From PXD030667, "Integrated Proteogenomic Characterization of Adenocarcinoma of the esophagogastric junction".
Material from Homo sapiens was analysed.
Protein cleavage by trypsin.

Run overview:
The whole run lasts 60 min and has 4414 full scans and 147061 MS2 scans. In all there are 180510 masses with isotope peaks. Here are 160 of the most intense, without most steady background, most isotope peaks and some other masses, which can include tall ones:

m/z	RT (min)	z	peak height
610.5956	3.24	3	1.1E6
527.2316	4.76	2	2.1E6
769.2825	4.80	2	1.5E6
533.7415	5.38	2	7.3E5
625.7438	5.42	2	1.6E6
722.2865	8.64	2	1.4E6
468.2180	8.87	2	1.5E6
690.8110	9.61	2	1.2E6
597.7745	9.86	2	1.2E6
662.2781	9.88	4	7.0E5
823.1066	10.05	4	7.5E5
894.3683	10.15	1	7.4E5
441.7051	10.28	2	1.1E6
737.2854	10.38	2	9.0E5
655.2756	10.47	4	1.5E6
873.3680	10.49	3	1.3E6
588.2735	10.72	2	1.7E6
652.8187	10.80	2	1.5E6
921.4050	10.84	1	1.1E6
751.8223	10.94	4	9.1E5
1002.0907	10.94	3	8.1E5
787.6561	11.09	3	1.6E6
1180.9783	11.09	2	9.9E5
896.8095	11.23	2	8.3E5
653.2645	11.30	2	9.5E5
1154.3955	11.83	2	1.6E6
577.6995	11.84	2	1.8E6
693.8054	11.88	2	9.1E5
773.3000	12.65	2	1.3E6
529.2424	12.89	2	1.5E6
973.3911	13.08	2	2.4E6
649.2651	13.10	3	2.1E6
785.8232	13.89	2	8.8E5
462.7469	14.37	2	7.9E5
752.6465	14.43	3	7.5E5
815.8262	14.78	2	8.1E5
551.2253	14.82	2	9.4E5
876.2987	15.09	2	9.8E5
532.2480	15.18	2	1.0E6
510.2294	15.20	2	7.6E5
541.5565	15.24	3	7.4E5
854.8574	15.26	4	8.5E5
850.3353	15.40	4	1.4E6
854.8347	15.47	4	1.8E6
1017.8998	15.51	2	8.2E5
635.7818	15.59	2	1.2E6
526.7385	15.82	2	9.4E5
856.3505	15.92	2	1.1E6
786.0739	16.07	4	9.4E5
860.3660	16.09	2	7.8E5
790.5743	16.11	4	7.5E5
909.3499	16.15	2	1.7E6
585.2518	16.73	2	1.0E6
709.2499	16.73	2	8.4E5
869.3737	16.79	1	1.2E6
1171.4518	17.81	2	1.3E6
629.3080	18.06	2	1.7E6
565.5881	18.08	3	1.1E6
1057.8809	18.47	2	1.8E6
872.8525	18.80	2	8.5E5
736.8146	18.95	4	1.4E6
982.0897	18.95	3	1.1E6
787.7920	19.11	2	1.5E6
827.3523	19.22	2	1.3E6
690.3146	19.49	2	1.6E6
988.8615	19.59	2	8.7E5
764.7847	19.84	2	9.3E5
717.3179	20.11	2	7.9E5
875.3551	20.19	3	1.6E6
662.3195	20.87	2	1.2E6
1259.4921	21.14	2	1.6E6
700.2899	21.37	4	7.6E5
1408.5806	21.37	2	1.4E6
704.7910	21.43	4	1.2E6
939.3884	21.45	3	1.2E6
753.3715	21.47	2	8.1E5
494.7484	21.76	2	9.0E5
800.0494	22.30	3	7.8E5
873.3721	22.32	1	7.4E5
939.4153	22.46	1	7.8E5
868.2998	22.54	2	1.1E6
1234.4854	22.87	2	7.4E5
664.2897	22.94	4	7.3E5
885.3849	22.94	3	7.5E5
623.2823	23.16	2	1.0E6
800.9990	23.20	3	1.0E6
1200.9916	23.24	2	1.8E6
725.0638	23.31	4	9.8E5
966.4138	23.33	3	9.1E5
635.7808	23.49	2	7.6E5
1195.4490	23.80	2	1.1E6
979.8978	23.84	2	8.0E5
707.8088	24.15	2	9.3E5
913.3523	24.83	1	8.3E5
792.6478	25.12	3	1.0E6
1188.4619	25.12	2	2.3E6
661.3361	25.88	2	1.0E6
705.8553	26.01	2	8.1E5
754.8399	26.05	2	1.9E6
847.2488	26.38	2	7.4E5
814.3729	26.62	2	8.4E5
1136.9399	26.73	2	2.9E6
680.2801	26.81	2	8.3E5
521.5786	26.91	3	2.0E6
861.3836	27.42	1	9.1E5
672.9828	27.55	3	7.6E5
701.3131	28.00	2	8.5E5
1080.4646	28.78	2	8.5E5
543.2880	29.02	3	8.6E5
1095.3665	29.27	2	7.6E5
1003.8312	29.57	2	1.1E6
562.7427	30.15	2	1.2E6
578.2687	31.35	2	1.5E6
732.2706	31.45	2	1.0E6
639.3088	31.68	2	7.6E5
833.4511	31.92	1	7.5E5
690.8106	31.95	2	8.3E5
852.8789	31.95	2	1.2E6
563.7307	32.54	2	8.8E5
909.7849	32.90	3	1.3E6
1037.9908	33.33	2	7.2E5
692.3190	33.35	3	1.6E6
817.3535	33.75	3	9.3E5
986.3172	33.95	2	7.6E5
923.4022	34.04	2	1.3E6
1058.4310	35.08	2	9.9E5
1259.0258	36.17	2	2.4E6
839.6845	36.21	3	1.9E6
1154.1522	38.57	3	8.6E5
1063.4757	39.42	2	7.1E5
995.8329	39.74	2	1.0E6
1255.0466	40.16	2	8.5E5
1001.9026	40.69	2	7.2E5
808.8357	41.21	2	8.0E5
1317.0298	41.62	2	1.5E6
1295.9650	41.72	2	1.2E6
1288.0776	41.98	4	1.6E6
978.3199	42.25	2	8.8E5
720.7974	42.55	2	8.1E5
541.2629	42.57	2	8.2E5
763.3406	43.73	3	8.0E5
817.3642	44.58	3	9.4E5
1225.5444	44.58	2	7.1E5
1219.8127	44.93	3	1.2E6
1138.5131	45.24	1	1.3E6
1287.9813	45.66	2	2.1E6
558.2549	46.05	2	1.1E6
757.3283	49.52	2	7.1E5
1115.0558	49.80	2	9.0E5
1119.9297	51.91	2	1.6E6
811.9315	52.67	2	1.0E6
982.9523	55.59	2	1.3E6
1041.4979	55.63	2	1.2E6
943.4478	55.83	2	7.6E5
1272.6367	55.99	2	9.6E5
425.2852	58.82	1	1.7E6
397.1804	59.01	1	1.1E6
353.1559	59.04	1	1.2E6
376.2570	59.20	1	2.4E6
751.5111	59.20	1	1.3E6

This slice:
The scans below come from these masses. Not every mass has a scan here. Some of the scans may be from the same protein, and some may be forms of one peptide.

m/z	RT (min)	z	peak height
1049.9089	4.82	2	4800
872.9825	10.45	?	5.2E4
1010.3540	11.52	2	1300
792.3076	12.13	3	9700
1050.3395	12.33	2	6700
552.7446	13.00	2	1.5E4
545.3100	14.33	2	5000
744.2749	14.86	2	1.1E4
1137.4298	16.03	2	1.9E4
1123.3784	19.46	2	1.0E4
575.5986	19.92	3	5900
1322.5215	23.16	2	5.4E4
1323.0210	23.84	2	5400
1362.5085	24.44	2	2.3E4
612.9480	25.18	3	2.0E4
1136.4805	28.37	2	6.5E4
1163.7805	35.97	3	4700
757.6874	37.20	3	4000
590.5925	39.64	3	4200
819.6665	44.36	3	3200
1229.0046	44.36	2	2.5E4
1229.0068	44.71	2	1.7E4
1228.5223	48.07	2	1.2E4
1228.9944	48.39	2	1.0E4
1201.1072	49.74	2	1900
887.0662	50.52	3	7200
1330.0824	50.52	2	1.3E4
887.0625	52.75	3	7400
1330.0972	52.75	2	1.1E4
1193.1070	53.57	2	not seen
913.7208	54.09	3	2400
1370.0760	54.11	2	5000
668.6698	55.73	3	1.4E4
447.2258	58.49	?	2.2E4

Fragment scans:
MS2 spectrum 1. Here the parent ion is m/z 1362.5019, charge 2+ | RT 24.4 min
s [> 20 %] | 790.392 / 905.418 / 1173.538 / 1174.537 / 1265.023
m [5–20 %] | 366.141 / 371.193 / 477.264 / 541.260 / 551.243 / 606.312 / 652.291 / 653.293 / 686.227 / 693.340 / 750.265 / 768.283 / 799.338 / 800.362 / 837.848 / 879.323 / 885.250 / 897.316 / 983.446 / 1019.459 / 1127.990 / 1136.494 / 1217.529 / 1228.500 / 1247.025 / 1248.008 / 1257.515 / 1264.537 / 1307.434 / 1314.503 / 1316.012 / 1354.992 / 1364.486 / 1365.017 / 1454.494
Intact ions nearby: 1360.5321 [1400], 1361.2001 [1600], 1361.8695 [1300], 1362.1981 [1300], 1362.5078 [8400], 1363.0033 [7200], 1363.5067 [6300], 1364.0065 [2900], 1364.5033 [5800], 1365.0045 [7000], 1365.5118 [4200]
What each peak is: {"477.264": "y_4", "606.312": "y_5", "693.340": "y_6", "790.392": "y_7", "905.418": "y_8", "1019.459": "y_9", "1173.538": "y_11", "371.193": "b_3", "768.283": "b_6", "897.316": "b_7", "750.265": "b_6-H2O", "799.338": "b_7-H3PO4", "879.323": "b_7-H2O", "1174.537": "y_11 M+1"}
Plausible peptides: {"EQLS[Phospho]ETEGS[Phospho]GEDEPGNDPSETTQK": "75%", "EQLS[Phospho]ET[Phospho]EGSGEDEPGNDPSETTQK": "5%", "EQLSET[Phospho]EGS[Phospho]GEDEPGNDPSETTQK": "5%"}
Source protein: Ubiquitin carboxyl-terminal hydrolase 4 (USP4, Q13107)

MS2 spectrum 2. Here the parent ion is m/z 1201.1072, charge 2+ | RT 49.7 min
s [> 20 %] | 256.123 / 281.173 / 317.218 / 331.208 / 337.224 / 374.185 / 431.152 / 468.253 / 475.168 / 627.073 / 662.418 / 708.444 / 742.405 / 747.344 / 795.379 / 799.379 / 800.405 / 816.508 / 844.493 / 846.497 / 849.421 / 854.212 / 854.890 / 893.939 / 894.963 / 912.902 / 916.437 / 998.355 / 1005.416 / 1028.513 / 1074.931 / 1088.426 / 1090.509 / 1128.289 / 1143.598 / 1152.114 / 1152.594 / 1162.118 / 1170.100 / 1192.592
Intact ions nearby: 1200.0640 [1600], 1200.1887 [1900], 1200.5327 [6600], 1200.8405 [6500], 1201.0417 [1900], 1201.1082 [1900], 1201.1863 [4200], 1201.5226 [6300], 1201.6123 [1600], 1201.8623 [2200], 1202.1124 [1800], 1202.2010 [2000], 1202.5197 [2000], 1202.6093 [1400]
What each peak is: {"331.208": "y_3", "800.405": "y_7", "844.493": "b_8", "816.508": "a_8", "1152.114": "p-H3PO4^2+", "1192.592": "p-NH3^2+"}
Plausible peptides: {"IINLGPVHPGPLS[Phospho]PEPQPM[Oxidation]GVR": "60%"}
Source protein: Type 1 phosphatidylinositol 4,5-bisphosphate 4-phosphatase (PIP4P1, Q86T03), if the peptide is right

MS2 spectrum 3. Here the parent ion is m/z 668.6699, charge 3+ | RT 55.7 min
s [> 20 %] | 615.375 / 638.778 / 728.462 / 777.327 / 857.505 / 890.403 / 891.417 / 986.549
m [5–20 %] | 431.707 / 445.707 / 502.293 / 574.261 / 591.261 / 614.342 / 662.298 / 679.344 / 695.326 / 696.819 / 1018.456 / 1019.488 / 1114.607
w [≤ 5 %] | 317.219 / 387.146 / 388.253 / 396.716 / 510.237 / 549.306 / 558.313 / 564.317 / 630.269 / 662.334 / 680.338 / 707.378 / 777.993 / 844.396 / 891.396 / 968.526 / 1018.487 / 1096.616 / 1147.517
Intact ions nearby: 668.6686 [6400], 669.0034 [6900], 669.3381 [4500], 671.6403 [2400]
What each peak is: {"317.219": "y_3", "388.253": "y_4", "502.293": "y_5", "615.375": "y_6", "728.462": "y_7", "857.505": "y_8", "986.549": "y_9", "1114.607": "y_10", "614.342": "y_11^2+", "707.378": "y_13^2+", "591.261": "b_5", "662.298": "b_6", "777.327": "b_7", "890.403": "b_8", "445.707": "b_8^2+", "1018.487": "b_9", "1147.517": "b_10", "574.261": "b_10^2+", "638.778": "b_11^2+", "695.326": "b_12^2+", "844.396": "b_15^2+", "968.526": "y_9-H2O", "1096.616": "y_10-H2O", "564.317": "b_6-H3PO4", "679.344": "b_7-H3PO4", "396.716": "b_8-H3PO4^2+", "630.269": "b_11-NH3^2+", "387.146": "QEE internal"}
Plausible peptides: {"RAS[Phospho]PVADIQEEILNAAVK": "99%"}
Source protein: Leukocyte immunoglobulin-like receptor subfamily B member 5 (LILRB5, O75023)

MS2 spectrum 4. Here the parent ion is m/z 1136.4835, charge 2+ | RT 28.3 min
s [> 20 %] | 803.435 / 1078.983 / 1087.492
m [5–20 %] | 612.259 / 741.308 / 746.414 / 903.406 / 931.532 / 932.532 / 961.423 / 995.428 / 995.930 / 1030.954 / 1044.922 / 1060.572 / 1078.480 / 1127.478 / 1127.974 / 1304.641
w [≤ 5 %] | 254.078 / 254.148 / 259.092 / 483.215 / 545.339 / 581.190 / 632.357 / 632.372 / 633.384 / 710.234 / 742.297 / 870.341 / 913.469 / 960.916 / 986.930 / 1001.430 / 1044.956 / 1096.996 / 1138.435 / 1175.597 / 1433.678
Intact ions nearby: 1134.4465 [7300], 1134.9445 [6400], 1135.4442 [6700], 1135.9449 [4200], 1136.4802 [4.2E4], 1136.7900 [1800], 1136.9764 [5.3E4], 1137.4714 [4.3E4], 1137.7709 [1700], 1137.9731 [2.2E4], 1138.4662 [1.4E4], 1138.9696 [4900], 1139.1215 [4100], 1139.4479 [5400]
What each peak is: {"545.339": "y_5", "632.372": "y_6", "746.414": "y_7", "803.435": "y_8", "931.532": "y_9", "1060.572": "y_10", "1175.597": "y_11", "1304.641": "y_12", "1433.678": "y_13", "903.406": "y_16^2+", "960.916": "y_17^2+", "581.190": "b_5", "710.234": "b_6", "995.428": "y_18-H3PO4^2+", "1030.954": "y_19-H3PO4^2+", "254.148": "b_3-H3PO4", "483.215": "b_5-H3PO4", "612.259": "b_6-H3PO4", "741.308": "b_7-H3PO4", "870.341": "b_8-H3PO4", "1087.492": "p-H3PO4^2+", "1127.478": "p-H2O^2+", "1127.974": "p-NH3^2+", "259.092": "EE internal", "932.532": "y_9 M+1", "995.930": "y_18-H3PO4^2+ M+1"}
Plausible peptides: {"LAS[Phospho]DNEEEEDEKGNSGSLIR": "99%"}
Source protein: E3 ubiquitin-protein ligase HERC2 (HERC2, O95714)

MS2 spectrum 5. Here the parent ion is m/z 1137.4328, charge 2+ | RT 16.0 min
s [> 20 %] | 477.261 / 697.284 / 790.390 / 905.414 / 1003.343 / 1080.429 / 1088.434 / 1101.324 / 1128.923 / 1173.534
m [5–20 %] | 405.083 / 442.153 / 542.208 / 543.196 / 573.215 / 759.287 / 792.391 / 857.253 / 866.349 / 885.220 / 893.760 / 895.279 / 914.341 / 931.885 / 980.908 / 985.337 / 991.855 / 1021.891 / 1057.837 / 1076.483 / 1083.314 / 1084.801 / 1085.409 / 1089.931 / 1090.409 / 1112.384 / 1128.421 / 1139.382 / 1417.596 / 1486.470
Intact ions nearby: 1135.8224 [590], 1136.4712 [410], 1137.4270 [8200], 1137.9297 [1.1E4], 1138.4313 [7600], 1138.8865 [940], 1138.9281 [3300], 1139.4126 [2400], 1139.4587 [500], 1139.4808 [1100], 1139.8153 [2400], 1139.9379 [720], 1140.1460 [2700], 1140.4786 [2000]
What each peak is: {"477.261": "y_4", "790.390": "y_7", "905.414": "y_8", "1076.483": "y_10", "1173.534": "y_11", "1417.596": "y_13", "914.341": "y_17^2+", "857.253": "b_8", "1101.324": "b_10", "1085.409": "y_20-NH3^2+", "573.215": "b_6-H3PO4", "759.287": "b_8-H3PO4", "1003.343": "b_10-H3PO4", "1083.314": "b_10-H2O", "1088.434": "p-H3PO4^2+", "1128.421": "p-H2O^2+", "1128.923": "p-NH3^2+"}
Plausible peptides: {"SETEGS[Phospho]GEDEPGNDPSETTQK": "70%", "S[Phospho]ETEGSGEDEPGNDPSETTQK": "15%", "SET[Phospho]EGSGEDEPGNDPSETTQK": "5%"}
Source protein: Ubiquitin carboxyl-terminal hydrolase 4 (USP4, Q13107)

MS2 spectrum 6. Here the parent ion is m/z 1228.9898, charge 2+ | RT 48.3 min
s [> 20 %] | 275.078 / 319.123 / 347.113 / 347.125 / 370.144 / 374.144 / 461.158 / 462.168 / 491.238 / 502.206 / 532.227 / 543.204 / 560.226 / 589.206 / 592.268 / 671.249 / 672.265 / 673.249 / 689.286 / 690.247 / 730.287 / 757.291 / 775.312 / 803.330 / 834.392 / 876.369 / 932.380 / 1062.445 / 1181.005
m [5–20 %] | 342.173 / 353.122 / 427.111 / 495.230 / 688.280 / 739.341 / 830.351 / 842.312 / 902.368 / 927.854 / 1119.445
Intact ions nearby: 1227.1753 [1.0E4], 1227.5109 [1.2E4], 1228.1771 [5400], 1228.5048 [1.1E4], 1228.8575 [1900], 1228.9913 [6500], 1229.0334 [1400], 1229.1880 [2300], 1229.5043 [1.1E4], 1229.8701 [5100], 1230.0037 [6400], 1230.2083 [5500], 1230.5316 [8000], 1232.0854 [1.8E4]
What each peak is: {"589.206": "y_4", "690.247": "y_5", "803.330": "y_6", "932.380": "y_7", "347.113": "b_2", "461.158": "b_3", "560.226": "b_4", "688.280": "b_5", "775.312": "b_6", "876.369": "b_7", "1119.445": "b_9", "592.268": "y_5-H3PO4", "834.392": "y_7-H3PO4", "543.204": "b_4-NH3", "671.249": "b_5-NH3", "757.291": "b_6-H2O", "319.123": "a_2", "532.227": "a_4", "275.078": "C[Carbamidomethyl]N internal", "342.173": "NVQ internal", "374.144": "C[Carbamidomethyl]NV internal", "502.206": "C[Carbamidomethyl]NVQ internal", "689.286": "b_5 M+1"}
Plausible peptides: {"WC[Carbamidomethyl]NVQSTQDEFEELTM[Oxidation]S[Phospho]QK selected as M+1": "95%"}
Source protein: Deoxycytidine kinase (DCK, P27707)

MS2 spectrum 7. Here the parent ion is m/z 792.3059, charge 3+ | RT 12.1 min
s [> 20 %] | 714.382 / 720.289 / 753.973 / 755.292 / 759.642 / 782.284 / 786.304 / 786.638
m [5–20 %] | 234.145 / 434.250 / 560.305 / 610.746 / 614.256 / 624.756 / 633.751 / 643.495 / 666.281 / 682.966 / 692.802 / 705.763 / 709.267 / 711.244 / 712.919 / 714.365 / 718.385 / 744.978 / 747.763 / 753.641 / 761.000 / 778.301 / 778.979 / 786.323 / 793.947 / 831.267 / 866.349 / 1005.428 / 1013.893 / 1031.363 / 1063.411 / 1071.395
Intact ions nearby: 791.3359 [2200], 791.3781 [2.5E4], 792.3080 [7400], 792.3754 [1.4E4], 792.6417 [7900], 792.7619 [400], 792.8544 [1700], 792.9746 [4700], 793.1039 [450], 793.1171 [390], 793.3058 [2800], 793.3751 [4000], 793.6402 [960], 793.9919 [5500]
What each peak is: {"234.145": "y_2", "560.305": "y_6", "714.382": "y_8", "755.292": "y_14^2+", "866.349": "b_7", "747.763": "b_12^2+", "831.267": "b_13^2+", "1071.395": "b_19^2+", "782.284": "b_13-H3PO4^2+", "759.642": "p-H3PO4^3+", "786.304": "p-H2O^3+", "786.638": "p-NH3^3+"}
Plausible peptides: {"SYNEEKDEDHC[Carbamidomethyl]SS[Phospho]PGGTPASK": "30%"}
Source protein: E3 ubiquitin-protein ligase HERC2 (HERC2, O95714) (or a close relative), if the peptide is right

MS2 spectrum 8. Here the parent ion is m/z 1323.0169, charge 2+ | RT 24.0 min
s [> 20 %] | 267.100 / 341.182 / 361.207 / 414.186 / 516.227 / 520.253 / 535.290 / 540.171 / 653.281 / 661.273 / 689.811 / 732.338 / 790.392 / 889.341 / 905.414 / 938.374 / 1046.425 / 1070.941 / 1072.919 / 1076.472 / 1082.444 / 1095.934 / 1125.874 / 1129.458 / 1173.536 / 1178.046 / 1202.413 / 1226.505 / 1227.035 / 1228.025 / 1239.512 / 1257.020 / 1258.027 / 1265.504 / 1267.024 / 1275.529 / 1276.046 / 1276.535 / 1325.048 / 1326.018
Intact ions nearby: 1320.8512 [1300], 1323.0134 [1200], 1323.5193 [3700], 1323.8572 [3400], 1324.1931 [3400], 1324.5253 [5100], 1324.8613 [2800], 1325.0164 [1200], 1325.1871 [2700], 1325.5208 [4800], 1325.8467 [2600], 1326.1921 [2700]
What each peak is: {"790.392": "y_7", "905.414": "y_8", "1076.472": "y_10", "1173.536": "y_11", "1258.027": "y_23^2+", "1129.458": "b_11-H3PO4", "516.227": "PSETT internal"}
Plausible peptides: {"EQLS[Phospho]ETEGSGEDEPGNDPSETTQK selected as M+1": "50%", "EQLSETEGS[Phospho]GEDEPGNDPSETTQK selected as M+1": "20%", "EQLSET[Phospho]EGSGEDEPGNDPSETTQK selected as M+1": "10%"}
Source protein: Ubiquitin carboxyl-terminal hydrolase 4 (USP4, Q13107)

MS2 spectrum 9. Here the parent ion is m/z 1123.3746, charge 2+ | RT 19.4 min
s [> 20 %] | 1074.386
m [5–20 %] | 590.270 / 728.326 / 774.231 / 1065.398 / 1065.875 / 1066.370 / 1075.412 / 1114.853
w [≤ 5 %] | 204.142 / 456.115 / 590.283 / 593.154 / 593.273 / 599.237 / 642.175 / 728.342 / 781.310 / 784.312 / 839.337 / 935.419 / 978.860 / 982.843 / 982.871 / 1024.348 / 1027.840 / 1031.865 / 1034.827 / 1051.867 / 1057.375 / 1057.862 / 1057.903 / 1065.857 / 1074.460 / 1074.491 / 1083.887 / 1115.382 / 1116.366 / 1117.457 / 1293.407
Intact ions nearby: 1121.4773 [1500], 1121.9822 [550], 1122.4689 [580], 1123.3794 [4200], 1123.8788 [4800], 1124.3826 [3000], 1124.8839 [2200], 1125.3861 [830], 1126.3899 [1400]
What each peak is: {"590.283": "y_5", "982.871": "y_16^2+", "1066.370": "y_17^2+", "839.337": "y_7-NH3", "1057.862": "y_17-NH3^2+", "774.231": "b_7-H3PO4", "1074.386": "p-H3PO4^2+", "1114.853": "p-NH3^2+"}
Plausible peptides: {"NS[Phospho]C[Carbamidomethyl]EGEDEEEMEHQEEGK": "60%"}
Source protein: Ubiquitin carboxyl-terminal hydrolase 4 (USP4, Q13107), if the peptide is right

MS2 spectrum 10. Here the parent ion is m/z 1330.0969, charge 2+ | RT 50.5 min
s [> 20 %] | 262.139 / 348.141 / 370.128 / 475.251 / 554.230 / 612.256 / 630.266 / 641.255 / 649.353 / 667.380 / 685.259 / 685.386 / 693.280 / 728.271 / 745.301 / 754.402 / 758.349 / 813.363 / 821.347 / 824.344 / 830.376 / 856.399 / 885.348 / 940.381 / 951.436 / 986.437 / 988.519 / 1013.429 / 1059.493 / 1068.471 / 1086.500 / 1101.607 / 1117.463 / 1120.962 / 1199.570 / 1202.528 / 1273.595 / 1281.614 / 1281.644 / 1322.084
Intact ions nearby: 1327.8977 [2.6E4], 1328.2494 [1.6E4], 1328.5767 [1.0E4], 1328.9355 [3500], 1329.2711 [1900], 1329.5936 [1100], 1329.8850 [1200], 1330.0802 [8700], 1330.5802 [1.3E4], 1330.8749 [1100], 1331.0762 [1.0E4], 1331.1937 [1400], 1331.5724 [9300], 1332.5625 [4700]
What each peak is: {"262.139": "y_2", "475.251": "y_4", "685.386": "y_6", "1086.500": "y_9", "1199.570": "y_10", "630.266": "b_6", "745.301": "b_7", "667.380": "y_6-H2O", "754.402": "y_7-H3PO4", "988.519": "y_9-H3PO4", "1068.471": "y_9-H2O", "1101.607": "y_10-H3PO4", "612.256": "b_6-H2O", "728.271": "b_7-NH3"}
Plausible peptides: {"IGNEESDLEEAC[Carbamidomethyl]ILPHS[Phospho]PINVDK": "90%"}
Source protein: E3 ubiquitin-protein ligase HERC2 (HERC2, O95714) (or a close relative)

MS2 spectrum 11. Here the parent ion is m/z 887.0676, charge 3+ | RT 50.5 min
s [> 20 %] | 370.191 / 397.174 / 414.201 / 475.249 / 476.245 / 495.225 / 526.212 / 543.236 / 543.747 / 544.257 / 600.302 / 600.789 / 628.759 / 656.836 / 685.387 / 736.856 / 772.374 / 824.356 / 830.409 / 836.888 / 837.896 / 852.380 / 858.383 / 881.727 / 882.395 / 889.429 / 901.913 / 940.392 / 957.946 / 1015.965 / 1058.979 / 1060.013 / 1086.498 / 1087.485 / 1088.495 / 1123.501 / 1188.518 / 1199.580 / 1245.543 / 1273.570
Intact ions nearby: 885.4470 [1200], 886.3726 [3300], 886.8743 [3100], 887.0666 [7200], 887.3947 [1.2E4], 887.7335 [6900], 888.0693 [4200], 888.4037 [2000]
The same neutral mass as scan 10, at another charge and at about the same time. Shared peaks include that scan's y_4, y_6, y_9 and y_10.
What each peak is: {"475.249": "y_4", "685.387": "y_6", "852.380": "y_7", "495.225": "y_8^2+", "1086.498": "y_9", "543.747": "y_9^2+", "1199.580": "y_10", "600.302": "y_10^2+", "656.836": "y_11^2+", "736.856": "y_12^2+", "772.374": "y_13^2+", "836.888": "y_14^2+", "957.946": "y_16^2+", "1058.979": "y_18^2+", "1123.501": "y_19^2+", "1273.570": "y_22^2+", "414.201": "b_4", "543.236": "b_5", "858.383": "b_8", "397.174": "b_4-NH3", "526.212": "b_5-NH3"}
Plausible peptides: {"IGNEESDLEEAC[Carbamidomethyl]ILPHS[Phospho]PINVDK": "99%"}
Source protein: E3 ubiquitin-protein ligase HERC2 (HERC2, O95714) (or a close relative)

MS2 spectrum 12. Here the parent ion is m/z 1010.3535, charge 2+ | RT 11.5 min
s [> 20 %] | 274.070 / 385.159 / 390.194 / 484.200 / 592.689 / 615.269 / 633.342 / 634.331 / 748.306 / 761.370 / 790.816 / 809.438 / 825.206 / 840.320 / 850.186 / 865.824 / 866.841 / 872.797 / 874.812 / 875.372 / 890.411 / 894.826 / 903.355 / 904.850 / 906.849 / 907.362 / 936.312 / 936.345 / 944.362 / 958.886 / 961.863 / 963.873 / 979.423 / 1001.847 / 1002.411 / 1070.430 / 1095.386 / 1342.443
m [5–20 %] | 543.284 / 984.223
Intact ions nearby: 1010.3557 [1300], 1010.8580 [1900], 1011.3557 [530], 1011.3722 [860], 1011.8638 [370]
What each peak is: {"761.370": "y_6", "890.411": "y_7", "872.797": "b_14^2+", "904.850": "y_15-H3PO4^2+", "984.223": "b_8-NH3", "1001.847": "p-NH3^2+"}
Plausible peptides: {"[Acetyl]-ADNSS[Phospho]DEC[Carbamidomethyl]EEENNKEK": "55%", "[Acetyl]-ADNS[Phospho]SDEC[Carbamidomethyl]EEENNKEK": "35%"}
Source protein: Intraflagellar transport protein 46 homolog (IFT46, Q9NQC8)

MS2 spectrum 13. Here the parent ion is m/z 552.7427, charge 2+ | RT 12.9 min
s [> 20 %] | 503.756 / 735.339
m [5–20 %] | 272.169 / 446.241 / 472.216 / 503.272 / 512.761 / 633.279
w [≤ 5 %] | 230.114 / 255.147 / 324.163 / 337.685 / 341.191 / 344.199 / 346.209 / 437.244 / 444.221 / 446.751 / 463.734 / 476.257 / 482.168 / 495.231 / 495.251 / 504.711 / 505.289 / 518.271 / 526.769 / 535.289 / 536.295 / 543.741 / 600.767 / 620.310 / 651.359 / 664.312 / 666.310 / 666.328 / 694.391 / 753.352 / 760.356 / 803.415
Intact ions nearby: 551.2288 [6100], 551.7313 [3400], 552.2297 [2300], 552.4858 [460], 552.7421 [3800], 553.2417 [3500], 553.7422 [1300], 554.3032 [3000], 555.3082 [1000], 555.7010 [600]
What each peak is: {"272.169": "y_2", "633.279": "y_5", "495.231": "y_8^2+", "472.216": "b_4", "666.328": "b_6", "255.147": "y_2-NH3", "341.191": "y_3-H3PO4", "535.289": "y_5-H3PO4", "346.209": "y_6-H3PO4^2+", "446.241": "y_8-H3PO4^2+", "735.339": "b_7-H3PO4", "444.221": "a_4", "503.756": "p-H3PO4^2+", "543.741": "p-H2O^2+"}
Plausible peptides: {"DAERPPS[Phospho]PR": "99%"}
Source protein: SAC3 domain-containing protein 1 (SAC3D1, A6NKF1)

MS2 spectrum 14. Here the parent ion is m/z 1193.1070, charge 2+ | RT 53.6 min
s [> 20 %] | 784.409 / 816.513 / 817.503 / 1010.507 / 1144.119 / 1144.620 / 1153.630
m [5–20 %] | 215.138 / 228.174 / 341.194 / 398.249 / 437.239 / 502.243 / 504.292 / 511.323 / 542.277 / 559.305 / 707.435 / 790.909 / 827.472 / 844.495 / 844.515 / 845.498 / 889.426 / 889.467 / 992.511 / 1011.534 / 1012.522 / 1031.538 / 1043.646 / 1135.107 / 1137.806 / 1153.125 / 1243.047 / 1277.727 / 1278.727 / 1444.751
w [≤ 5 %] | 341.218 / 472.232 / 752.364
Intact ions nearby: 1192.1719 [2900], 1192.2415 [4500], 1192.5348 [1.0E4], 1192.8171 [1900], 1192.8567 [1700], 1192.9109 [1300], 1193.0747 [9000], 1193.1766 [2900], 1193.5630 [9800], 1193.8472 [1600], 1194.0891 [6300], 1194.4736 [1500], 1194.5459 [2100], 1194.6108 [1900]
What each peak is: {"559.305": "y_5", "784.409": "y_7", "1010.507": "y_9", "889.426": "y_16^2+", "341.218": "b_3", "511.323": "b_5", "707.435": "b_7", "844.495": "b_8", "542.277": "y_5-NH3", "992.511": "y_9-H2O", "790.909": "y_15-H3PO4^2+", "827.472": "b_8-NH3", "1277.727": "b_13-H3PO4", "816.513": "a_8", "1144.119": "p-H3PO4^2+"}
Plausible peptides: {"IINLGPVHPGPLS[Phospho]PEPQPMGVR": "90%"}
Source protein: Type 1 phosphatidylinositol 4,5-bisphosphate 4-phosphatase (PIP4P1, Q86T03)

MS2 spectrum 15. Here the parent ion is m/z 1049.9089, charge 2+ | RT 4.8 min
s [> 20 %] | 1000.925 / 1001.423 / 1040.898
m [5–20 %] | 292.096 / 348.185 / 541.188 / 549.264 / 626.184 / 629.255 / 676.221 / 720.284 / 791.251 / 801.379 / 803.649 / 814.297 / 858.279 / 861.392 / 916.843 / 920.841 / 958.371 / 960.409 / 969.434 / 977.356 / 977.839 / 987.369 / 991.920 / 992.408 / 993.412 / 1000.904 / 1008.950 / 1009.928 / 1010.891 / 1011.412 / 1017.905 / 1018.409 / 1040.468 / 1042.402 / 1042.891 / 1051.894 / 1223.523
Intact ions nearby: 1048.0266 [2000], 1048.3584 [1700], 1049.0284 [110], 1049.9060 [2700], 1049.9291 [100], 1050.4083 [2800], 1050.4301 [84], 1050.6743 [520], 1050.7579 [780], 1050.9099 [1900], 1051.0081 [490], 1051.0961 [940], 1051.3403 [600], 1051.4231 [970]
What each peak is: {"348.185": "y_3", "549.264": "y_5", "1223.523": "y_13", "541.188": "b_5", "977.356": "y_20-NH3^2+", "858.279": "b_8-H2O", "1000.925": "p-H3PO4^2+", "1040.898": "p-H2O^2+", "1001.423": "p-H3PO4^2+ M+1"}
Plausible peptides: {"KMS[Phospho]GGSTM[Oxidation]SSGGGNTNNSNSK": "25%", "KMSGGS[Phospho]TM[Oxidation]SSGGGNTNNSNSK": "15%", "KM[Oxidation]S[Phospho]GGSTMSSGGGNTNNSNSK": "5%"}
Source protein: LIM domain-binding protein 1 (LDB1, Q86U70), if the peptide is right

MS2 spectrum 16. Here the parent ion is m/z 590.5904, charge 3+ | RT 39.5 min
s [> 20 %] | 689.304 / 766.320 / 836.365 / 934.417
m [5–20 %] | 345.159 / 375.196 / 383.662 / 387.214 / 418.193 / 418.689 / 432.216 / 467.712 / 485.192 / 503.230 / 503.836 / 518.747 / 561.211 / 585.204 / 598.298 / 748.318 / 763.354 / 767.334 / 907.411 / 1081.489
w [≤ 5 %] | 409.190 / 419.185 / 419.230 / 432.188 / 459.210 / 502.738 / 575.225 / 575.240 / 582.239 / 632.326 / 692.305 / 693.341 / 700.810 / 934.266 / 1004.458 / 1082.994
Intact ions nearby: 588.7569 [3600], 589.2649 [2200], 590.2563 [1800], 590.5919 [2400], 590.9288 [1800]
What each peak is: {"375.196": "y_5", "432.216": "y_6", "689.304": "y_8", "345.159": "y_8^2+", "836.365": "y_9", "418.689": "y_9^2+", "907.411": "y_10", "1004.458": "y_11", "502.738": "y_11^2+", "485.192": "b_3", "582.239": "b_4", "766.320": "b_6", "383.662": "b_6^2+", "432.188": "b_7^2+", "934.417": "b_8", "467.712": "b_8^2+", "1081.489": "b_9", "575.225": "y_7-NH3", "387.214": "b_3-H3PO4", "748.318": "b_6-H2O", "763.354": "b_16-H3PO4^2+"}
Plausible peptides: {"RFT[Phospho]PPSPAFPC[Carbamidomethyl]GGGGGK": "98%"}
Source protein: Runt-related transcription factor 3 (RUNX3, Q13761)

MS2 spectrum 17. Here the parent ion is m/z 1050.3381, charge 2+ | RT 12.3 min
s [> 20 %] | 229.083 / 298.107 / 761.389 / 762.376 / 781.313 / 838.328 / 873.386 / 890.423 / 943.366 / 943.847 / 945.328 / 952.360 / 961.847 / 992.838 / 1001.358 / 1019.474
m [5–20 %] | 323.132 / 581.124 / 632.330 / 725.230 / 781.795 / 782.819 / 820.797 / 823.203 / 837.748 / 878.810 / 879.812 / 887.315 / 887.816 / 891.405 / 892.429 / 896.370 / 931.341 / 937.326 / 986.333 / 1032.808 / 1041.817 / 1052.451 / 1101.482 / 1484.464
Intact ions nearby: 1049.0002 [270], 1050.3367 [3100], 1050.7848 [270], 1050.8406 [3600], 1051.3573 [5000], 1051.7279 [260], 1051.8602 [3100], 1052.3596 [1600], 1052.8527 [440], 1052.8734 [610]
What each peak is: {"632.330": "y_5", "761.389": "y_6", "890.423": "y_7", "1019.474": "y_8", "229.083": "b_2", "873.386": "y_7-NH3", "887.315": "y_14-H3PO4^2+", "823.203": "b_7-H3PO4", "1001.358": "p-H3PO4^2+", "1041.817": "p-NH3^2+", "887.816": "y_14-H3PO4^2+ M+1"}
Plausible peptides: {"[Acetyl]-ADNS[Phospho]S[Phospho]DEC[Carbamidomethyl]EEENNKEK": "90%"}
Source protein: Intraflagellar transport protein 46 homolog (IFT46, Q9NQC8)

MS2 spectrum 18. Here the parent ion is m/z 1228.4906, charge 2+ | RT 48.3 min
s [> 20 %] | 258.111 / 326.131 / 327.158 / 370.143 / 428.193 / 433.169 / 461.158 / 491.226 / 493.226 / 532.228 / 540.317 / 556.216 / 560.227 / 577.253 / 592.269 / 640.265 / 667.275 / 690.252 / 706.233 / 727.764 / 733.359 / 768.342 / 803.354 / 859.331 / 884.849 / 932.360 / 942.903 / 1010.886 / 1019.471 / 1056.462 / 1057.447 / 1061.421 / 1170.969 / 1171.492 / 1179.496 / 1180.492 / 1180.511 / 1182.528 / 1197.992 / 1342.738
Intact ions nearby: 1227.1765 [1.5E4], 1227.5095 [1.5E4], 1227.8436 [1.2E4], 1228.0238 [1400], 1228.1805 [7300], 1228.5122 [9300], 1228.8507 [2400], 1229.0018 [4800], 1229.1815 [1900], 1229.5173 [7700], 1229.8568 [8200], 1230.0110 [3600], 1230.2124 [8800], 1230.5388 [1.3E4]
What each peak is: {"690.252": "y_5", "1061.421": "y_8", "884.849": "y_14^2+", "461.158": "b_3", "560.227": "b_4", "491.226": "y_4-H3PO4", "592.269": "y_5-H3PO4", "859.331": "b_7-NH3", "532.228": "a_4", "1179.496": "p-H3PO4^2+"}
Plausible peptides: {"WC[Carbamidomethyl]NVQSTQDEFEELTM[Oxidation]S[Phospho]QK": "90%"}
Source protein: Deoxycytidine kinase (DCK, P27707)

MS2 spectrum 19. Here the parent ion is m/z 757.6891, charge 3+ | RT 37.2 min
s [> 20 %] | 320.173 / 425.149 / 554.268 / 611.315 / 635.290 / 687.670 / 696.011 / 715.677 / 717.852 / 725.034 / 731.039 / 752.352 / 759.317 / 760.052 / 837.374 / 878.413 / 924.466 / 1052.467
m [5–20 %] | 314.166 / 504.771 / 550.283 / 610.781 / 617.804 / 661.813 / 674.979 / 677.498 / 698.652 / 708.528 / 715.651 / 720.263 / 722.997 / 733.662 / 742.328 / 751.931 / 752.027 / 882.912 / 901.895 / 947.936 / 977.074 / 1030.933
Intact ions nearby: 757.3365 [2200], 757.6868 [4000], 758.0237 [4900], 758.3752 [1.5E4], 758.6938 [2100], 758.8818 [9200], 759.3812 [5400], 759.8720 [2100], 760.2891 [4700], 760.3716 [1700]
What each peak is: {"837.374": "y_8", "1052.467": "y_10", "425.149": "b_3", "635.290": "b_5", "878.413": "b_7", "717.852": "b_12^2+", "882.912": "b_15^2+", "504.771": "b_9-H3PO4^2+", "725.034": "p-H3PO4^3+", "752.027": "p-NH3^3+"}
Plausible peptides: {"SRT[Phospho]PLDKDLINTGIC[Carbamidomethyl]ESSGK": "50%", "S[Phospho]RTPLDKDLINTGIC[Carbamidomethyl]ESSGK": "40%"}
Source protein: E3 ubiquitin-protein ligase HERC2 (HERC2, O95714)

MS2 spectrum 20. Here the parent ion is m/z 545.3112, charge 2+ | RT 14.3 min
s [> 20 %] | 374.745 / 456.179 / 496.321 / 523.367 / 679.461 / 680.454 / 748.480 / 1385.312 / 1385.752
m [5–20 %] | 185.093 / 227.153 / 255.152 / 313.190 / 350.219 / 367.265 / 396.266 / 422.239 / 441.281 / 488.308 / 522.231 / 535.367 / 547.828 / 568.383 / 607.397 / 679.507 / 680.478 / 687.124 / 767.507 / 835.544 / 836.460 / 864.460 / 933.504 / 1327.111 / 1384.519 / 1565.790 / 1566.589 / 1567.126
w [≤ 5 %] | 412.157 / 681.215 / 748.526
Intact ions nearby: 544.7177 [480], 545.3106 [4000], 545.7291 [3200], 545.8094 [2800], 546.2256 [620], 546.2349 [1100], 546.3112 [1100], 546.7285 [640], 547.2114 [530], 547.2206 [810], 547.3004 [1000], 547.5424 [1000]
What each peak is: {"836.460": "y_7", "933.504": "y_8", "679.461": "b_6", "313.190": "y_3-H3PO4", "441.281": "y_4-H3PO4", "522.231": "y_4-NH3", "835.544": "y_8-H3PO4", "350.219": "b_3-NH3", "748.480": "b_7-H3PO4", "374.745": "b_7-H3PO4^2+", "496.321": "p-H3PO4^2+"}
Plausible peptides: {"RPIAIKS[Phospho]PK": "99%"}
Source protein: E3 ubiquitin-protein ligase HERC2 (HERC2, O95714) (or a close relative)

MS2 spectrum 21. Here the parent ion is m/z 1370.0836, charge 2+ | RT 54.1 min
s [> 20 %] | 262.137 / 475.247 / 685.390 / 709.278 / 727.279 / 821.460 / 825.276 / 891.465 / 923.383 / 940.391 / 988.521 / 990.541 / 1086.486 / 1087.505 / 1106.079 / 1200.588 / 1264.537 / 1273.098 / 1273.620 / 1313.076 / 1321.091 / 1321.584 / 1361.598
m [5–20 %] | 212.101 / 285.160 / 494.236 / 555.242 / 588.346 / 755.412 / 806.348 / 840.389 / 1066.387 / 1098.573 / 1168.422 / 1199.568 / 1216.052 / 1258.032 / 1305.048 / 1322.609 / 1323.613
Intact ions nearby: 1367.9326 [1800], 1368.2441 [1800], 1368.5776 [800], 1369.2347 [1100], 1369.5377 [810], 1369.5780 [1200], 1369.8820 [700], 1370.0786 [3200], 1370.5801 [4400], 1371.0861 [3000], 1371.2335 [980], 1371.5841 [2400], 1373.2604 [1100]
Compared with scan 11, the neutral mass is about 79.97 Da heavier. The peaks in common include that scan's y_4, y_6, y_9 and y_10.
What each peak is: {"262.137": "y_2", "475.247": "y_4", "588.346": "y_5", "685.390": "y_6", "1086.486": "y_9", "1199.568": "y_10", "285.160": "b_3", "825.276": "b_7", "891.465": "y_8-H3PO4", "988.521": "y_9-H3PO4", "1264.537": "y_22-H3PO4^2+", "1305.048": "y_22-NH3^2+", "727.279": "b_7-H3PO4", "840.389": "b_8-H3PO4", "1321.091": "p-H3PO4^2+", "1361.598": "p-NH3^2+", "1321.584": "p-H3PO4^2+ M+1"}
Plausible peptides: {"IGNEES[Phospho]DLEEAC[Carbamidomethyl]ILPHS[Phospho]PINVDK": "99%"}
Source protein: E3 ubiquitin-protein ligase HERC2 (HERC2, O95714) (or a close relative)

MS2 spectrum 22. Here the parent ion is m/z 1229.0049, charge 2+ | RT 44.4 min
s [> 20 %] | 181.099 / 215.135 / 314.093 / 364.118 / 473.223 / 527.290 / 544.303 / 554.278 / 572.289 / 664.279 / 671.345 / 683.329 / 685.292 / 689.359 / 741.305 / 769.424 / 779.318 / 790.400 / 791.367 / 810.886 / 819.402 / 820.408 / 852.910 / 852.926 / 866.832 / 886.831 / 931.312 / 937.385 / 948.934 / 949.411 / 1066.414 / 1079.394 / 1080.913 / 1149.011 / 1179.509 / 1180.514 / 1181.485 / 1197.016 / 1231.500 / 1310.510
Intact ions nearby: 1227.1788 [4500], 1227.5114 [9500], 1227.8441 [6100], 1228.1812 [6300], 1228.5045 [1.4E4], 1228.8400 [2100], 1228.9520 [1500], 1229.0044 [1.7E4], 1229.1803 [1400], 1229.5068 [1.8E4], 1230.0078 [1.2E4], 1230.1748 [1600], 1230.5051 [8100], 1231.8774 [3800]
What each peak is: {"664.279": "y_6", "779.318": "y_7", "937.385": "y_9", "1066.414": "y_10", "1310.510": "y_12", "215.135": "b_2", "473.223": "b_4", "572.289": "b_5", "554.278": "b_5-H2O"}
Plausible peptides: {"TLEEVVM[Oxidation]AEEEDEGTDRPGS[Phospho]PA": "90%"}
Source protein: SAC3 domain-containing protein 1 (SAC3D1, A6NKF1)

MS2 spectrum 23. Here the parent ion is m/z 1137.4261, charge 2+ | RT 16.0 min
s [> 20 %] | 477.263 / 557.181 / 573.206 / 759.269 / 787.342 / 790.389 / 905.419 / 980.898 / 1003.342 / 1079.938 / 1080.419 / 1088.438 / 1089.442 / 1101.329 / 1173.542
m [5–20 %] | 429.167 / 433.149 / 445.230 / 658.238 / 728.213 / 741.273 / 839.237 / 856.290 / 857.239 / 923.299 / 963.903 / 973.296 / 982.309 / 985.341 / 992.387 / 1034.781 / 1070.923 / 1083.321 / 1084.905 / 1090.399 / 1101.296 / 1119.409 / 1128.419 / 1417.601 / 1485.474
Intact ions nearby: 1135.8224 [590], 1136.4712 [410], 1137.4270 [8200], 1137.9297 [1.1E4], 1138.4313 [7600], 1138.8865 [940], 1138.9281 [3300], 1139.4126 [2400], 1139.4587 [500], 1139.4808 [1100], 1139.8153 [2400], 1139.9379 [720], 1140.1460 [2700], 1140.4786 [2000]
What each peak is: {"477.263": "y_4", "790.389": "y_7", "905.419": "y_8", "1173.542": "y_11", "1417.601": "y_13", "728.213": "b_7", "857.239": "b_8", "1101.329": "b_10", "1084.905": "y_20-H2O^2+", "429.167": "b_4-H2O", "573.206": "b_6-H3PO4", "759.269": "b_8-H3PO4", "839.237": "b_8-H2O", "1003.342": "b_10-H3PO4", "1083.321": "b_10-H2O", "1088.438": "p-H3PO4^2+", "1128.419": "p-H2O^2+"}
Plausible peptides: {"SETEGS[Phospho]GEDEPGNDPSETTQK": "45%", "S[Phospho]ETEGSGEDEPGNDPSETTQK": "30%", "SET[Phospho]EGSGEDEPGNDPSETTQK": "15%"}
Source protein: Ubiquitin carboxyl-terminal hydrolase 4 (USP4, Q13107)

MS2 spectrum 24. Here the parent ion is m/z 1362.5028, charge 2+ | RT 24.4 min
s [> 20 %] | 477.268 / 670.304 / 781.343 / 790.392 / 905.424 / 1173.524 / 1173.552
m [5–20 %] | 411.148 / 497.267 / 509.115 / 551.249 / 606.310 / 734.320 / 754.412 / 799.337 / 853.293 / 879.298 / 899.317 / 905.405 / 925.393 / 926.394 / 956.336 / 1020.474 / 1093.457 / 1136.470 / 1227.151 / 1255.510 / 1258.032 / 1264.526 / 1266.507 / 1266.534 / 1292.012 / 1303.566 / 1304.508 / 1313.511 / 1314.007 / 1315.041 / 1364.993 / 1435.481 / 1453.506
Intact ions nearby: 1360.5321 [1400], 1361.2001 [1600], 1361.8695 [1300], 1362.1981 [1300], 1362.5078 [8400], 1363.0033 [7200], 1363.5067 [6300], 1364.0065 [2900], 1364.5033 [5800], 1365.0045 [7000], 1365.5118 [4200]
What each peak is: {"477.268": "y_4", "606.310": "y_5", "790.392": "y_7", "905.424": "y_8", "670.304": "b_6-H3PO4", "1453.506": "b_13-H3PO4", "1313.511": "p-H3PO4^2+", "1314.007": "p-H3PO4^2+ M+1"}
Plausible peptides: {"EQLS[Phospho]ETEGS[Phospho]GEDEPGNDPSETTQK": "55%", "EQLSET[Phospho]EGS[Phospho]GEDEPGNDPSETTQK": "30%"}
Source protein: Ubiquitin carboxyl-terminal hydrolase 4 (USP4, Q13107)

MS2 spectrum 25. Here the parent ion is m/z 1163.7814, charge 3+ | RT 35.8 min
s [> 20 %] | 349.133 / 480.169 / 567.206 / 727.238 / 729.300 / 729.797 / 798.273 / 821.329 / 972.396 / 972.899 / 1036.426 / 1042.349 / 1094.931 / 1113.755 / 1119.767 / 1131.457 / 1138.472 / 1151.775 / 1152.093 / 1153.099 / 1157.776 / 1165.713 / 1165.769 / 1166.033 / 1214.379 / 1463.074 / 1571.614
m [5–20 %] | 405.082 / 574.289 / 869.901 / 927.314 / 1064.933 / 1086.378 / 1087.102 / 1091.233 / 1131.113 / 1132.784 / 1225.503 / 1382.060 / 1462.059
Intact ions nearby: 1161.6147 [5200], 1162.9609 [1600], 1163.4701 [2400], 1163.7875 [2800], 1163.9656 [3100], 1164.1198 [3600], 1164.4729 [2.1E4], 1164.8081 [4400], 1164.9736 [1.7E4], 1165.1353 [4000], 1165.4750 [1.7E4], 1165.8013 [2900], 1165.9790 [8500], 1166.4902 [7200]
What each peak is: {"349.133": "y_3", "480.169": "y_4", "567.206": "y_5", "727.238": "y_6", "798.273": "y_7", "927.314": "y_8", "1042.349": "y_9", "1214.379": "y_11", "1094.931": "y_20^2+", "1086.378": "b_11", "729.300": "b_15^2+", "821.329": "b_17^2+", "972.396": "b_20^2+", "1036.426": "b_21^2+", "1064.933": "b_22^2+", "1138.472": "b_23^2+", "1382.060": "b_28^2+", "1462.059": "b_29^2+", "1131.113": "p-H3PO4^3+", "1157.776": "p-H2O^3+", "729.797": "b_15^2+ M+1", "972.899": "b_20^2+ M+1"}
Plausible peptides: {"T[Phospho]PSLSSSGSSDGGTRPSSSQQGFGDDEAC[Carbamidomethyl]SMDTN": "50%", "TPSLS[Phospho]SSGSSDGGTRPSSSQQGFGDDEAC[Carbamidomethyl]SMDTN": "10%", "TPSLSS[Phospho]SGSSDGGTRPSSSQQGFGDDEAC[Carbamidomethyl]SMDTN": "10%", "TPS[Phospho]LSSSGSSDGGTRPSSSQQGFGDDEAC[Carbamidomethyl]SMDTN": "5%"}
Source protein: Ubiquitin carboxyl-terminal hydrolase 4 (USP4, Q13107), if the peptide is right

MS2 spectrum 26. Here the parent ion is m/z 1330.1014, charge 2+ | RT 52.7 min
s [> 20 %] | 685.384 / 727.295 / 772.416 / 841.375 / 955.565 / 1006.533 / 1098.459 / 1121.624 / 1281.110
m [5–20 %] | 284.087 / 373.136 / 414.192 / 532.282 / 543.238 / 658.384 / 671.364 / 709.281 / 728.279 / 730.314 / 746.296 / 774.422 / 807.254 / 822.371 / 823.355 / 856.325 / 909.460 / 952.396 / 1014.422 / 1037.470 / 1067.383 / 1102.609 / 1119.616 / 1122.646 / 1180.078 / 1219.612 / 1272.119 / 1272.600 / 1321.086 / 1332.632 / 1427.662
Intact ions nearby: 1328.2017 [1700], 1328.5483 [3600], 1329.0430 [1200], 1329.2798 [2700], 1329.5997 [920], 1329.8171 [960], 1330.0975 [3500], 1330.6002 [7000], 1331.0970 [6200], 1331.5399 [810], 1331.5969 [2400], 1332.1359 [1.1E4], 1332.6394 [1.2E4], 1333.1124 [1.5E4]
Same neutral mass as scan 11, at another charge, but 2 min later. A modification may sit on another residue here, which would move the fragments between the two sites. Recurring here: scan 11's b_4, b_5 and y_6.
What each peak is: {"685.384": "y_6", "772.416": "y_7", "1006.533": "y_9", "1119.616": "y_10", "414.192": "b_4", "543.238": "b_5", "1067.383": "b_9", "1102.609": "y_10-NH3", "909.460": "y_16-NH3^2+", "727.295": "b_7-H3PO4", "807.254": "b_7-H2O", "1098.459": "b_10-H3PO4", "1281.110": "p-H3PO4^2+", "1321.086": "p-H2O^2+", "373.136": "NEE internal", "532.282": "PHSPI internal"}
Plausible peptides: {"IGNEES[Phospho]DLEEAC[Carbamidomethyl]ILPHSPINVDK": "90%"}
Source protein: E3 ubiquitin-protein ligase HERC2 (HERC2, O95714) (or a close relative)

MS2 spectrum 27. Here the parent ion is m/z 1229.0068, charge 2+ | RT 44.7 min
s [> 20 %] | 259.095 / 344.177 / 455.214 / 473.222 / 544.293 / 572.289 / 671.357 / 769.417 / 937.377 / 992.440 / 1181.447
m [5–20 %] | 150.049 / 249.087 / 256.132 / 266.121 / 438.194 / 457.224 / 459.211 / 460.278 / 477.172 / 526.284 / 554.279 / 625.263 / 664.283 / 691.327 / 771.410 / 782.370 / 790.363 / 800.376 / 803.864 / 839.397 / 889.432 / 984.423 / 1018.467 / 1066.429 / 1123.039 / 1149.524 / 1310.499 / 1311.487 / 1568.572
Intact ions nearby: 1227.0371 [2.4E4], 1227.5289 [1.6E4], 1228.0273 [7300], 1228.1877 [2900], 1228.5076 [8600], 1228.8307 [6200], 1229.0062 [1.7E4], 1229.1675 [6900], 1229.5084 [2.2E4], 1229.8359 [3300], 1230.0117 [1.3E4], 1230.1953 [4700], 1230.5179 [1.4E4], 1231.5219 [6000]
Same precursor as scan 22 and at about the same time. Recurring here: scan 22's b_4, b_5, y_6, y_9, y_10 and y_12.
What each peak is: {"664.283": "y_6", "937.377": "y_9", "1066.429": "y_10", "1181.447": "y_11", "1310.499": "y_12", "1568.572": "y_14", "344.177": "b_3", "473.222": "b_4", "572.289": "b_5", "671.357": "b_6", "889.432": "b_8", "1018.467": "b_9", "256.132": "y_3-H3PO4", "782.370": "y_8-H3PO4", "839.397": "y_9-H3PO4", "455.214": "b_4-H2O", "554.279": "b_5-H2O", "800.376": "b_7-H2O", "544.293": "a_5"}
Plausible peptides: {"TLEEVVM[Oxidation]AEEEDEGTDRPGS[Phospho]PA": "99%"}
Source protein: SAC3 domain-containing protein 1 (SAC3D1, A6NKF1)

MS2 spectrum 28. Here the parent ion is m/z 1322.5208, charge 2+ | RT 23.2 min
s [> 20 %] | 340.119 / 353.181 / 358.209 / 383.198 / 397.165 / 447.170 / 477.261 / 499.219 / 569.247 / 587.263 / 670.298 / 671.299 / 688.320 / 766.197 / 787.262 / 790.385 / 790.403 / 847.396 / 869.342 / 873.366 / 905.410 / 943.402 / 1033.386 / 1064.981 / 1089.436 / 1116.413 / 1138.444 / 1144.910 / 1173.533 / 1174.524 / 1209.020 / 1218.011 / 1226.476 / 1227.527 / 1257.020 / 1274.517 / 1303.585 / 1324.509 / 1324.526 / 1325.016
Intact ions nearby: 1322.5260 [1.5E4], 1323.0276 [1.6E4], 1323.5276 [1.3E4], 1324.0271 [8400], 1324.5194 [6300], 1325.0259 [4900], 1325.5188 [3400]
What each peak is: {"477.261": "y_4", "790.385": "y_7", "905.410": "y_8", "1173.533": "y_11", "587.263": "b_5", "688.320": "b_6", "358.209": "y_3-H2O", "1209.020": "y_23-H3PO4^2+", "353.181": "b_3-H2O", "569.247": "b_5-H2O", "670.298": "b_6-H2O", "943.402": "b_9-H3PO4", "447.170": "SETE internal"}
Plausible peptides: {"EQLSETEGS[Phospho]GEDEPGNDPSETTQK": "60%", "EQLS[Phospho]ETEGSGEDEPGNDPSETTQK": "15%", "EQLSET[Phospho]EGSGEDEPGNDPSETTQK": "10%"}
Source protein: Ubiquitin carboxyl-terminal hydrolase 4 (USP4, Q13107)

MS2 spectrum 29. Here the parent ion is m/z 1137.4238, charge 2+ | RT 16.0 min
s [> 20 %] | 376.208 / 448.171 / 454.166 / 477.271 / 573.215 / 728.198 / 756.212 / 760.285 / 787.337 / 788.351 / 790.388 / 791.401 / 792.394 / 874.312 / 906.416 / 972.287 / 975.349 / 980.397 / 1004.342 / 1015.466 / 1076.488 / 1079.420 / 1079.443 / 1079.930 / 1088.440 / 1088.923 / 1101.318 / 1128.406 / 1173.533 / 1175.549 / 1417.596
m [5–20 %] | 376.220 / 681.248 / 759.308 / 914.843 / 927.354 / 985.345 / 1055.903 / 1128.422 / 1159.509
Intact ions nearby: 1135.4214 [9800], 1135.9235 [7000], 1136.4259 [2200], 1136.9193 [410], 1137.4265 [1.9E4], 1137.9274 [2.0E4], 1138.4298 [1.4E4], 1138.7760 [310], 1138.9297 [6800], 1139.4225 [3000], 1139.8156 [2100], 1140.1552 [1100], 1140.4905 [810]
What each peak is: {"376.220": "y_3", "477.271": "y_4", "790.388": "y_7", "1076.488": "y_10", "1173.533": "y_11", "1417.596": "y_13", "972.287": "b_9", "1101.318": "b_10", "980.397": "y_19-H3PO4^2+", "573.215": "b_6-H3PO4", "874.312": "b_9-H3PO4", "1088.440": "p-H3PO4^2+", "1128.422": "p-H2O^2+"}
Plausible peptides: {"SETEGS[Phospho]GEDEPGNDPSETTQK": "50%", "SET[Phospho]EGSGEDEPGNDPSETTQK": "25%", "S[Phospho]ETEGSGEDEPGNDPSETTQK": "15%"}
Source protein: Ubiquitin carboxyl-terminal hydrolase 4 (USP4, Q13107)

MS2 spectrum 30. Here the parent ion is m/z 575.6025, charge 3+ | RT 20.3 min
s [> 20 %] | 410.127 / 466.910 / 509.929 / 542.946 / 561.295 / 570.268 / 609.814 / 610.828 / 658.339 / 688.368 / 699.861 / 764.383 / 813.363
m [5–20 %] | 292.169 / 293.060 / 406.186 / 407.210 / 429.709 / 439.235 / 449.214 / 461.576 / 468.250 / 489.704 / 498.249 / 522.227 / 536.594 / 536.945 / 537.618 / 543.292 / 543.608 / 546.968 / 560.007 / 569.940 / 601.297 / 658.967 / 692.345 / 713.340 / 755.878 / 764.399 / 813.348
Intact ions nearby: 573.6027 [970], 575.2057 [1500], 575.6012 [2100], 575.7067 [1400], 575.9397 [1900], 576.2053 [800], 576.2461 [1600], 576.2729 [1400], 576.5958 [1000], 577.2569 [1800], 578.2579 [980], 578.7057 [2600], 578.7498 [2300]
What each peak is: {"688.368": "y_6", "561.295": "y_10^2+", "609.814": "y_11^2+", "658.339": "y_12^2+", "813.363": "y_14^2+", "410.127": "b_3", "601.297": "y_11-NH3^2+", "699.861": "y_13-H3PO4^2+", "764.383": "y_14-H3PO4^2+", "542.946": "p-H3PO4^3+"}
Plausible peptides: {"VET[Phospho]PPPHQAGTQLNR": "90%"}
Source protein: Trinucleotide repeat-containing gene 6C protein (TNRC6C, Q9HCJ0)

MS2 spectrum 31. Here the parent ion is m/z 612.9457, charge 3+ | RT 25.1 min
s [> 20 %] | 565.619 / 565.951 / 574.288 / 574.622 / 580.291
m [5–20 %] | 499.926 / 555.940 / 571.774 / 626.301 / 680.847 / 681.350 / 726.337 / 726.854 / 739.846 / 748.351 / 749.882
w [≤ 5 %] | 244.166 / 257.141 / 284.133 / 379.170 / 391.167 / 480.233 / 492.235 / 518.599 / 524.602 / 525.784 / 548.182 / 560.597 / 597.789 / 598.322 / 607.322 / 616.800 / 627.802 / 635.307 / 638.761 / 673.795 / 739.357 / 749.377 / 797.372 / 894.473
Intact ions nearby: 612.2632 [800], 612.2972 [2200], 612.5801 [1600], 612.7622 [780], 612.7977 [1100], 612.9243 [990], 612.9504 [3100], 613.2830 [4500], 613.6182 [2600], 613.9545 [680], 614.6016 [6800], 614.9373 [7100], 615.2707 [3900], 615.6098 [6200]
What each peak is: {"244.166": "y_2", "598.322": "y_6", "894.473": "y_10", "525.784": "y_11^2+", "607.322": "y_12^2+", "680.847": "y_13^2+", "749.377": "y_14^2+", "499.926": "y_14^3+", "379.170": "b_4-H3PO4", "635.307": "b_13-H3PO4^2+", "748.351": "b_15-H3PO4^2+", "580.291": "p-H3PO4^3+", "681.350": "y_13^2+ M+1"}
Plausible peptides: {"TS[Phospho]AHFYRPAGAAGPEPK": "60%", "T[Phospho]SAHFYRPAGAAGPEPK": "35%"}
Source protein: Leukocyte immunoglobulin-like receptor subfamily B member 5 (LILRB5, O75023)

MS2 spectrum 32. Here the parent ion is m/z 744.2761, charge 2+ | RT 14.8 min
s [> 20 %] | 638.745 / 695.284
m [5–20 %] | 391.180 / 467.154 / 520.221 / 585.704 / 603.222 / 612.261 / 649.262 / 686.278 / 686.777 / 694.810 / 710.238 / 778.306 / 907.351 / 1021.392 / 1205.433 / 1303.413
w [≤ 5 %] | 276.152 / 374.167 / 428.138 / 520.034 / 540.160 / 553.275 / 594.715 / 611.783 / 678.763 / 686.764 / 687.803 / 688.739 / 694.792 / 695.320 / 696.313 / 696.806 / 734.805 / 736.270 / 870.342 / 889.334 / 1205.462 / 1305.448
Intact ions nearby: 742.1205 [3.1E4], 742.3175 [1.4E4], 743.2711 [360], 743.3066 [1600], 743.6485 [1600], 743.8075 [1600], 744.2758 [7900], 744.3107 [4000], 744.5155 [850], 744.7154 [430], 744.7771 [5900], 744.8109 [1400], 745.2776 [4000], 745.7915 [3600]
Relative to scan 4, the neutral mass is about 784.41 Da lighter. Shared peaks include scan 4's b_6. Moved by the same mass: scan 4's y_10 to 276.152 (y_2 here), y_11 to 391.180 (y_3 here), y_12 to 520.221 (y_4 here), y_13 to 649.262 (y_5 here).
What each peak is: {"276.152": "y_2", "391.180": "y_3", "520.221": "y_4", "649.262": "y_5", "778.306": "y_6", "907.351": "y_7", "1021.392": "y_8", "1303.413": "y_10", "467.154": "b_4", "710.238": "b_6", "889.334": "y_7-H2O", "1205.433": "y_10-H3PO4", "603.222": "y_10-H3PO4^2+", "638.745": "y_11-H3PO4^2+", "612.261": "b_6-H3PO4", "870.342": "b_8-H3PO4", "695.284": "p-H3PO4^2+"}
Plausible peptides: {"LAS[Phospho]DNEEEEDEK": "99%"}
Source protein: E3 ubiquitin-protein ligase HERC2 (HERC2, O95714)

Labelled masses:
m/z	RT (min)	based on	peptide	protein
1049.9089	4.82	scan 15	KMS[Phospho]GGSTM[Oxidation]SSGGGNTNNSNSK (only a guess)	LDB1, if the peptide is right
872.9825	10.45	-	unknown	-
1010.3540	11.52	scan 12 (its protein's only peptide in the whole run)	[Acetyl]-ADNSS[Phospho]DEC[Carbamidomethyl]EEENNKEK (site uncertain)	IFT46 (rests on one peptide)
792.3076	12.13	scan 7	SYNEEKDEDHC[Carbamidomethyl]SS[Phospho]PGGTPASK (only a guess)	HERC2 (or a close relative), if the peptide is right
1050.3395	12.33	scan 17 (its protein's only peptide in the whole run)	[Acetyl]-ADNS[Phospho]S[Phospho]DEC[Carbamidomethyl]EEENNKEK	IFT46 (rests on one peptide)
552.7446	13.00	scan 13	DAERPPS[Phospho]PR	SAC3D1
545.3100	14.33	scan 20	RPIAIKS[Phospho]PK	HERC2 (or a close relative)
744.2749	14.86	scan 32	LAS[Phospho]DNEEEEDEK	HERC2
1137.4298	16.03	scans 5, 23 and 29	SETEGS[Phospho]GEDEPGNDPSETTQK (site uncertain)	USP4
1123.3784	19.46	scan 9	NS[Phospho]C[Carbamidomethyl]EGEDEEEMEHQEEGK (uncertain)	USP4, if the peptide is right
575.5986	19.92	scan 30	VET[Phospho]PPPHQAGTQLNR	TNRC6C
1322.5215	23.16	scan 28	EQLSETEGS[Phospho]GEDEPGNDPSETTQK (site uncertain)	USP4
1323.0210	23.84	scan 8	EQLS[Phospho]ETEGSGEDEPGNDPSETTQK selected as M+1 (site uncertain)	USP4
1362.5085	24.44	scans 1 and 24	EQLS[Phospho]ETEGS[Phospho]GEDEPGNDPSETTQK (site uncertain)	USP4
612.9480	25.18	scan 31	TS[Phospho]AHFYRPAGAAGPEPK (site uncertain)	LILRB5
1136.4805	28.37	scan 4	LAS[Phospho]DNEEEEDEKGNSGSLIR	HERC2
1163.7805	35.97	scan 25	T[Phospho]PSLSSSGSSDGGTRPSSSQQGFGDDEAC[Carbamidomethyl]SMDTN (uncertain)	USP4, if the peptide is right
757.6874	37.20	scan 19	SRT[Phospho]PLDKDLINTGIC[Carbamidomethyl]ESSGK (site uncertain)	HERC2
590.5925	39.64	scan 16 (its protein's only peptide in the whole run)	RFT[Phospho]PPSPAFPC[Carbamidomethyl]GGGGGK	RUNX3 (rests on one peptide)
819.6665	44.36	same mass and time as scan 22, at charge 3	TLEEVVM[Oxidation]AEEEDEGTDRPGS[Phospho]PA	SAC3D1
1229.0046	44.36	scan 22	TLEEVVM[Oxidation]AEEEDEGTDRPGS[Phospho]PA	SAC3D1
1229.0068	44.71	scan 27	TLEEVVM[Oxidation]AEEEDEGTDRPGS[Phospho]PA	SAC3D1
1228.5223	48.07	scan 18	WC[Carbamidomethyl]NVQSTQDEFEELTM[Oxidation]S[Phospho]QK	DCK
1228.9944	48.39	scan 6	WC[Carbamidomethyl]NVQSTQDEFEELTM[Oxidation]S[Phospho]QK selected as M+1	DCK
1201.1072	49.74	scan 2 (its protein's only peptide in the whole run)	IINLGPVHPGPLS[Phospho]PEPQPM[Oxidation]GVR (uncertain)	PIP4P1, if the peptide is right (rests on one peptide)
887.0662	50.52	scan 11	IGNEESDLEEAC[Carbamidomethyl]ILPHS[Phospho]PINVDK	HERC2 (or a close relative)
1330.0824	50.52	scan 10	IGNEESDLEEAC[Carbamidomethyl]ILPHS[Phospho]PINVDK	HERC2 (or a close relative)
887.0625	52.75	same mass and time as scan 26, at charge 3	IGNEES[Phospho]DLEEAC[Carbamidomethyl]ILPHSPINVDK	HERC2 (or a close relative)
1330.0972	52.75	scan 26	IGNEES[Phospho]DLEEAC[Carbamidomethyl]ILPHSPINVDK	HERC2 (or a close relative)
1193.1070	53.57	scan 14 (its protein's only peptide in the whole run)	IINLGPVHPGPLS[Phospho]PEPQPMGVR	PIP4P1 (rests on one peptide)
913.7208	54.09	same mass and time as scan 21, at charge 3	IGNEES[Phospho]DLEEAC[Carbamidomethyl]ILPHS[Phospho]PINVDK	HERC2 (or a close relative)
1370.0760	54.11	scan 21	IGNEES[Phospho]DLEEAC[Carbamidomethyl]ILPHS[Phospho]PINVDK	HERC2 (or a close relative)
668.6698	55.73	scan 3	RAS[Phospho]PVADIQEEILNAAVK	LILRB5
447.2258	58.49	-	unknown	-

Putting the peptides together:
- Scans 1, 5, 8, 23, 24, 28 and 29: 2 peptides of Ubiquitin carboxyl-terminal hydrolase 4 (USP4, Q13107). These scans cover residues 672-695 of its 963 residues. Scans 9 and 25 may belong here too.
- Scans 3 and 31: 2 peptides of Leukocyte immunoglobulin-like receptor subfamily B member 5 (LILRB5, O75023). These scans cover residues 489-505 and 512-529 of its 590 residues.
- Scans 4, 10, 11, 19, 20, 21, 26 and 32: 5 peptides of E3 ubiquitin-protein ligase HERC2 (HERC2, O95714). These scans cover residues 984-1003, 1572-1603 and 2926-2945 of its 4834 residues. 2 of the peptides could also come from a close relative. Scan 7 may belong here too.
- Scans 13, 22 and 27: 2 peptides of SAC3 domain-containing protein 1 (SAC3D1, A6NKF1). These scans cover residues 35-43 and 383-404 of its 404 residues.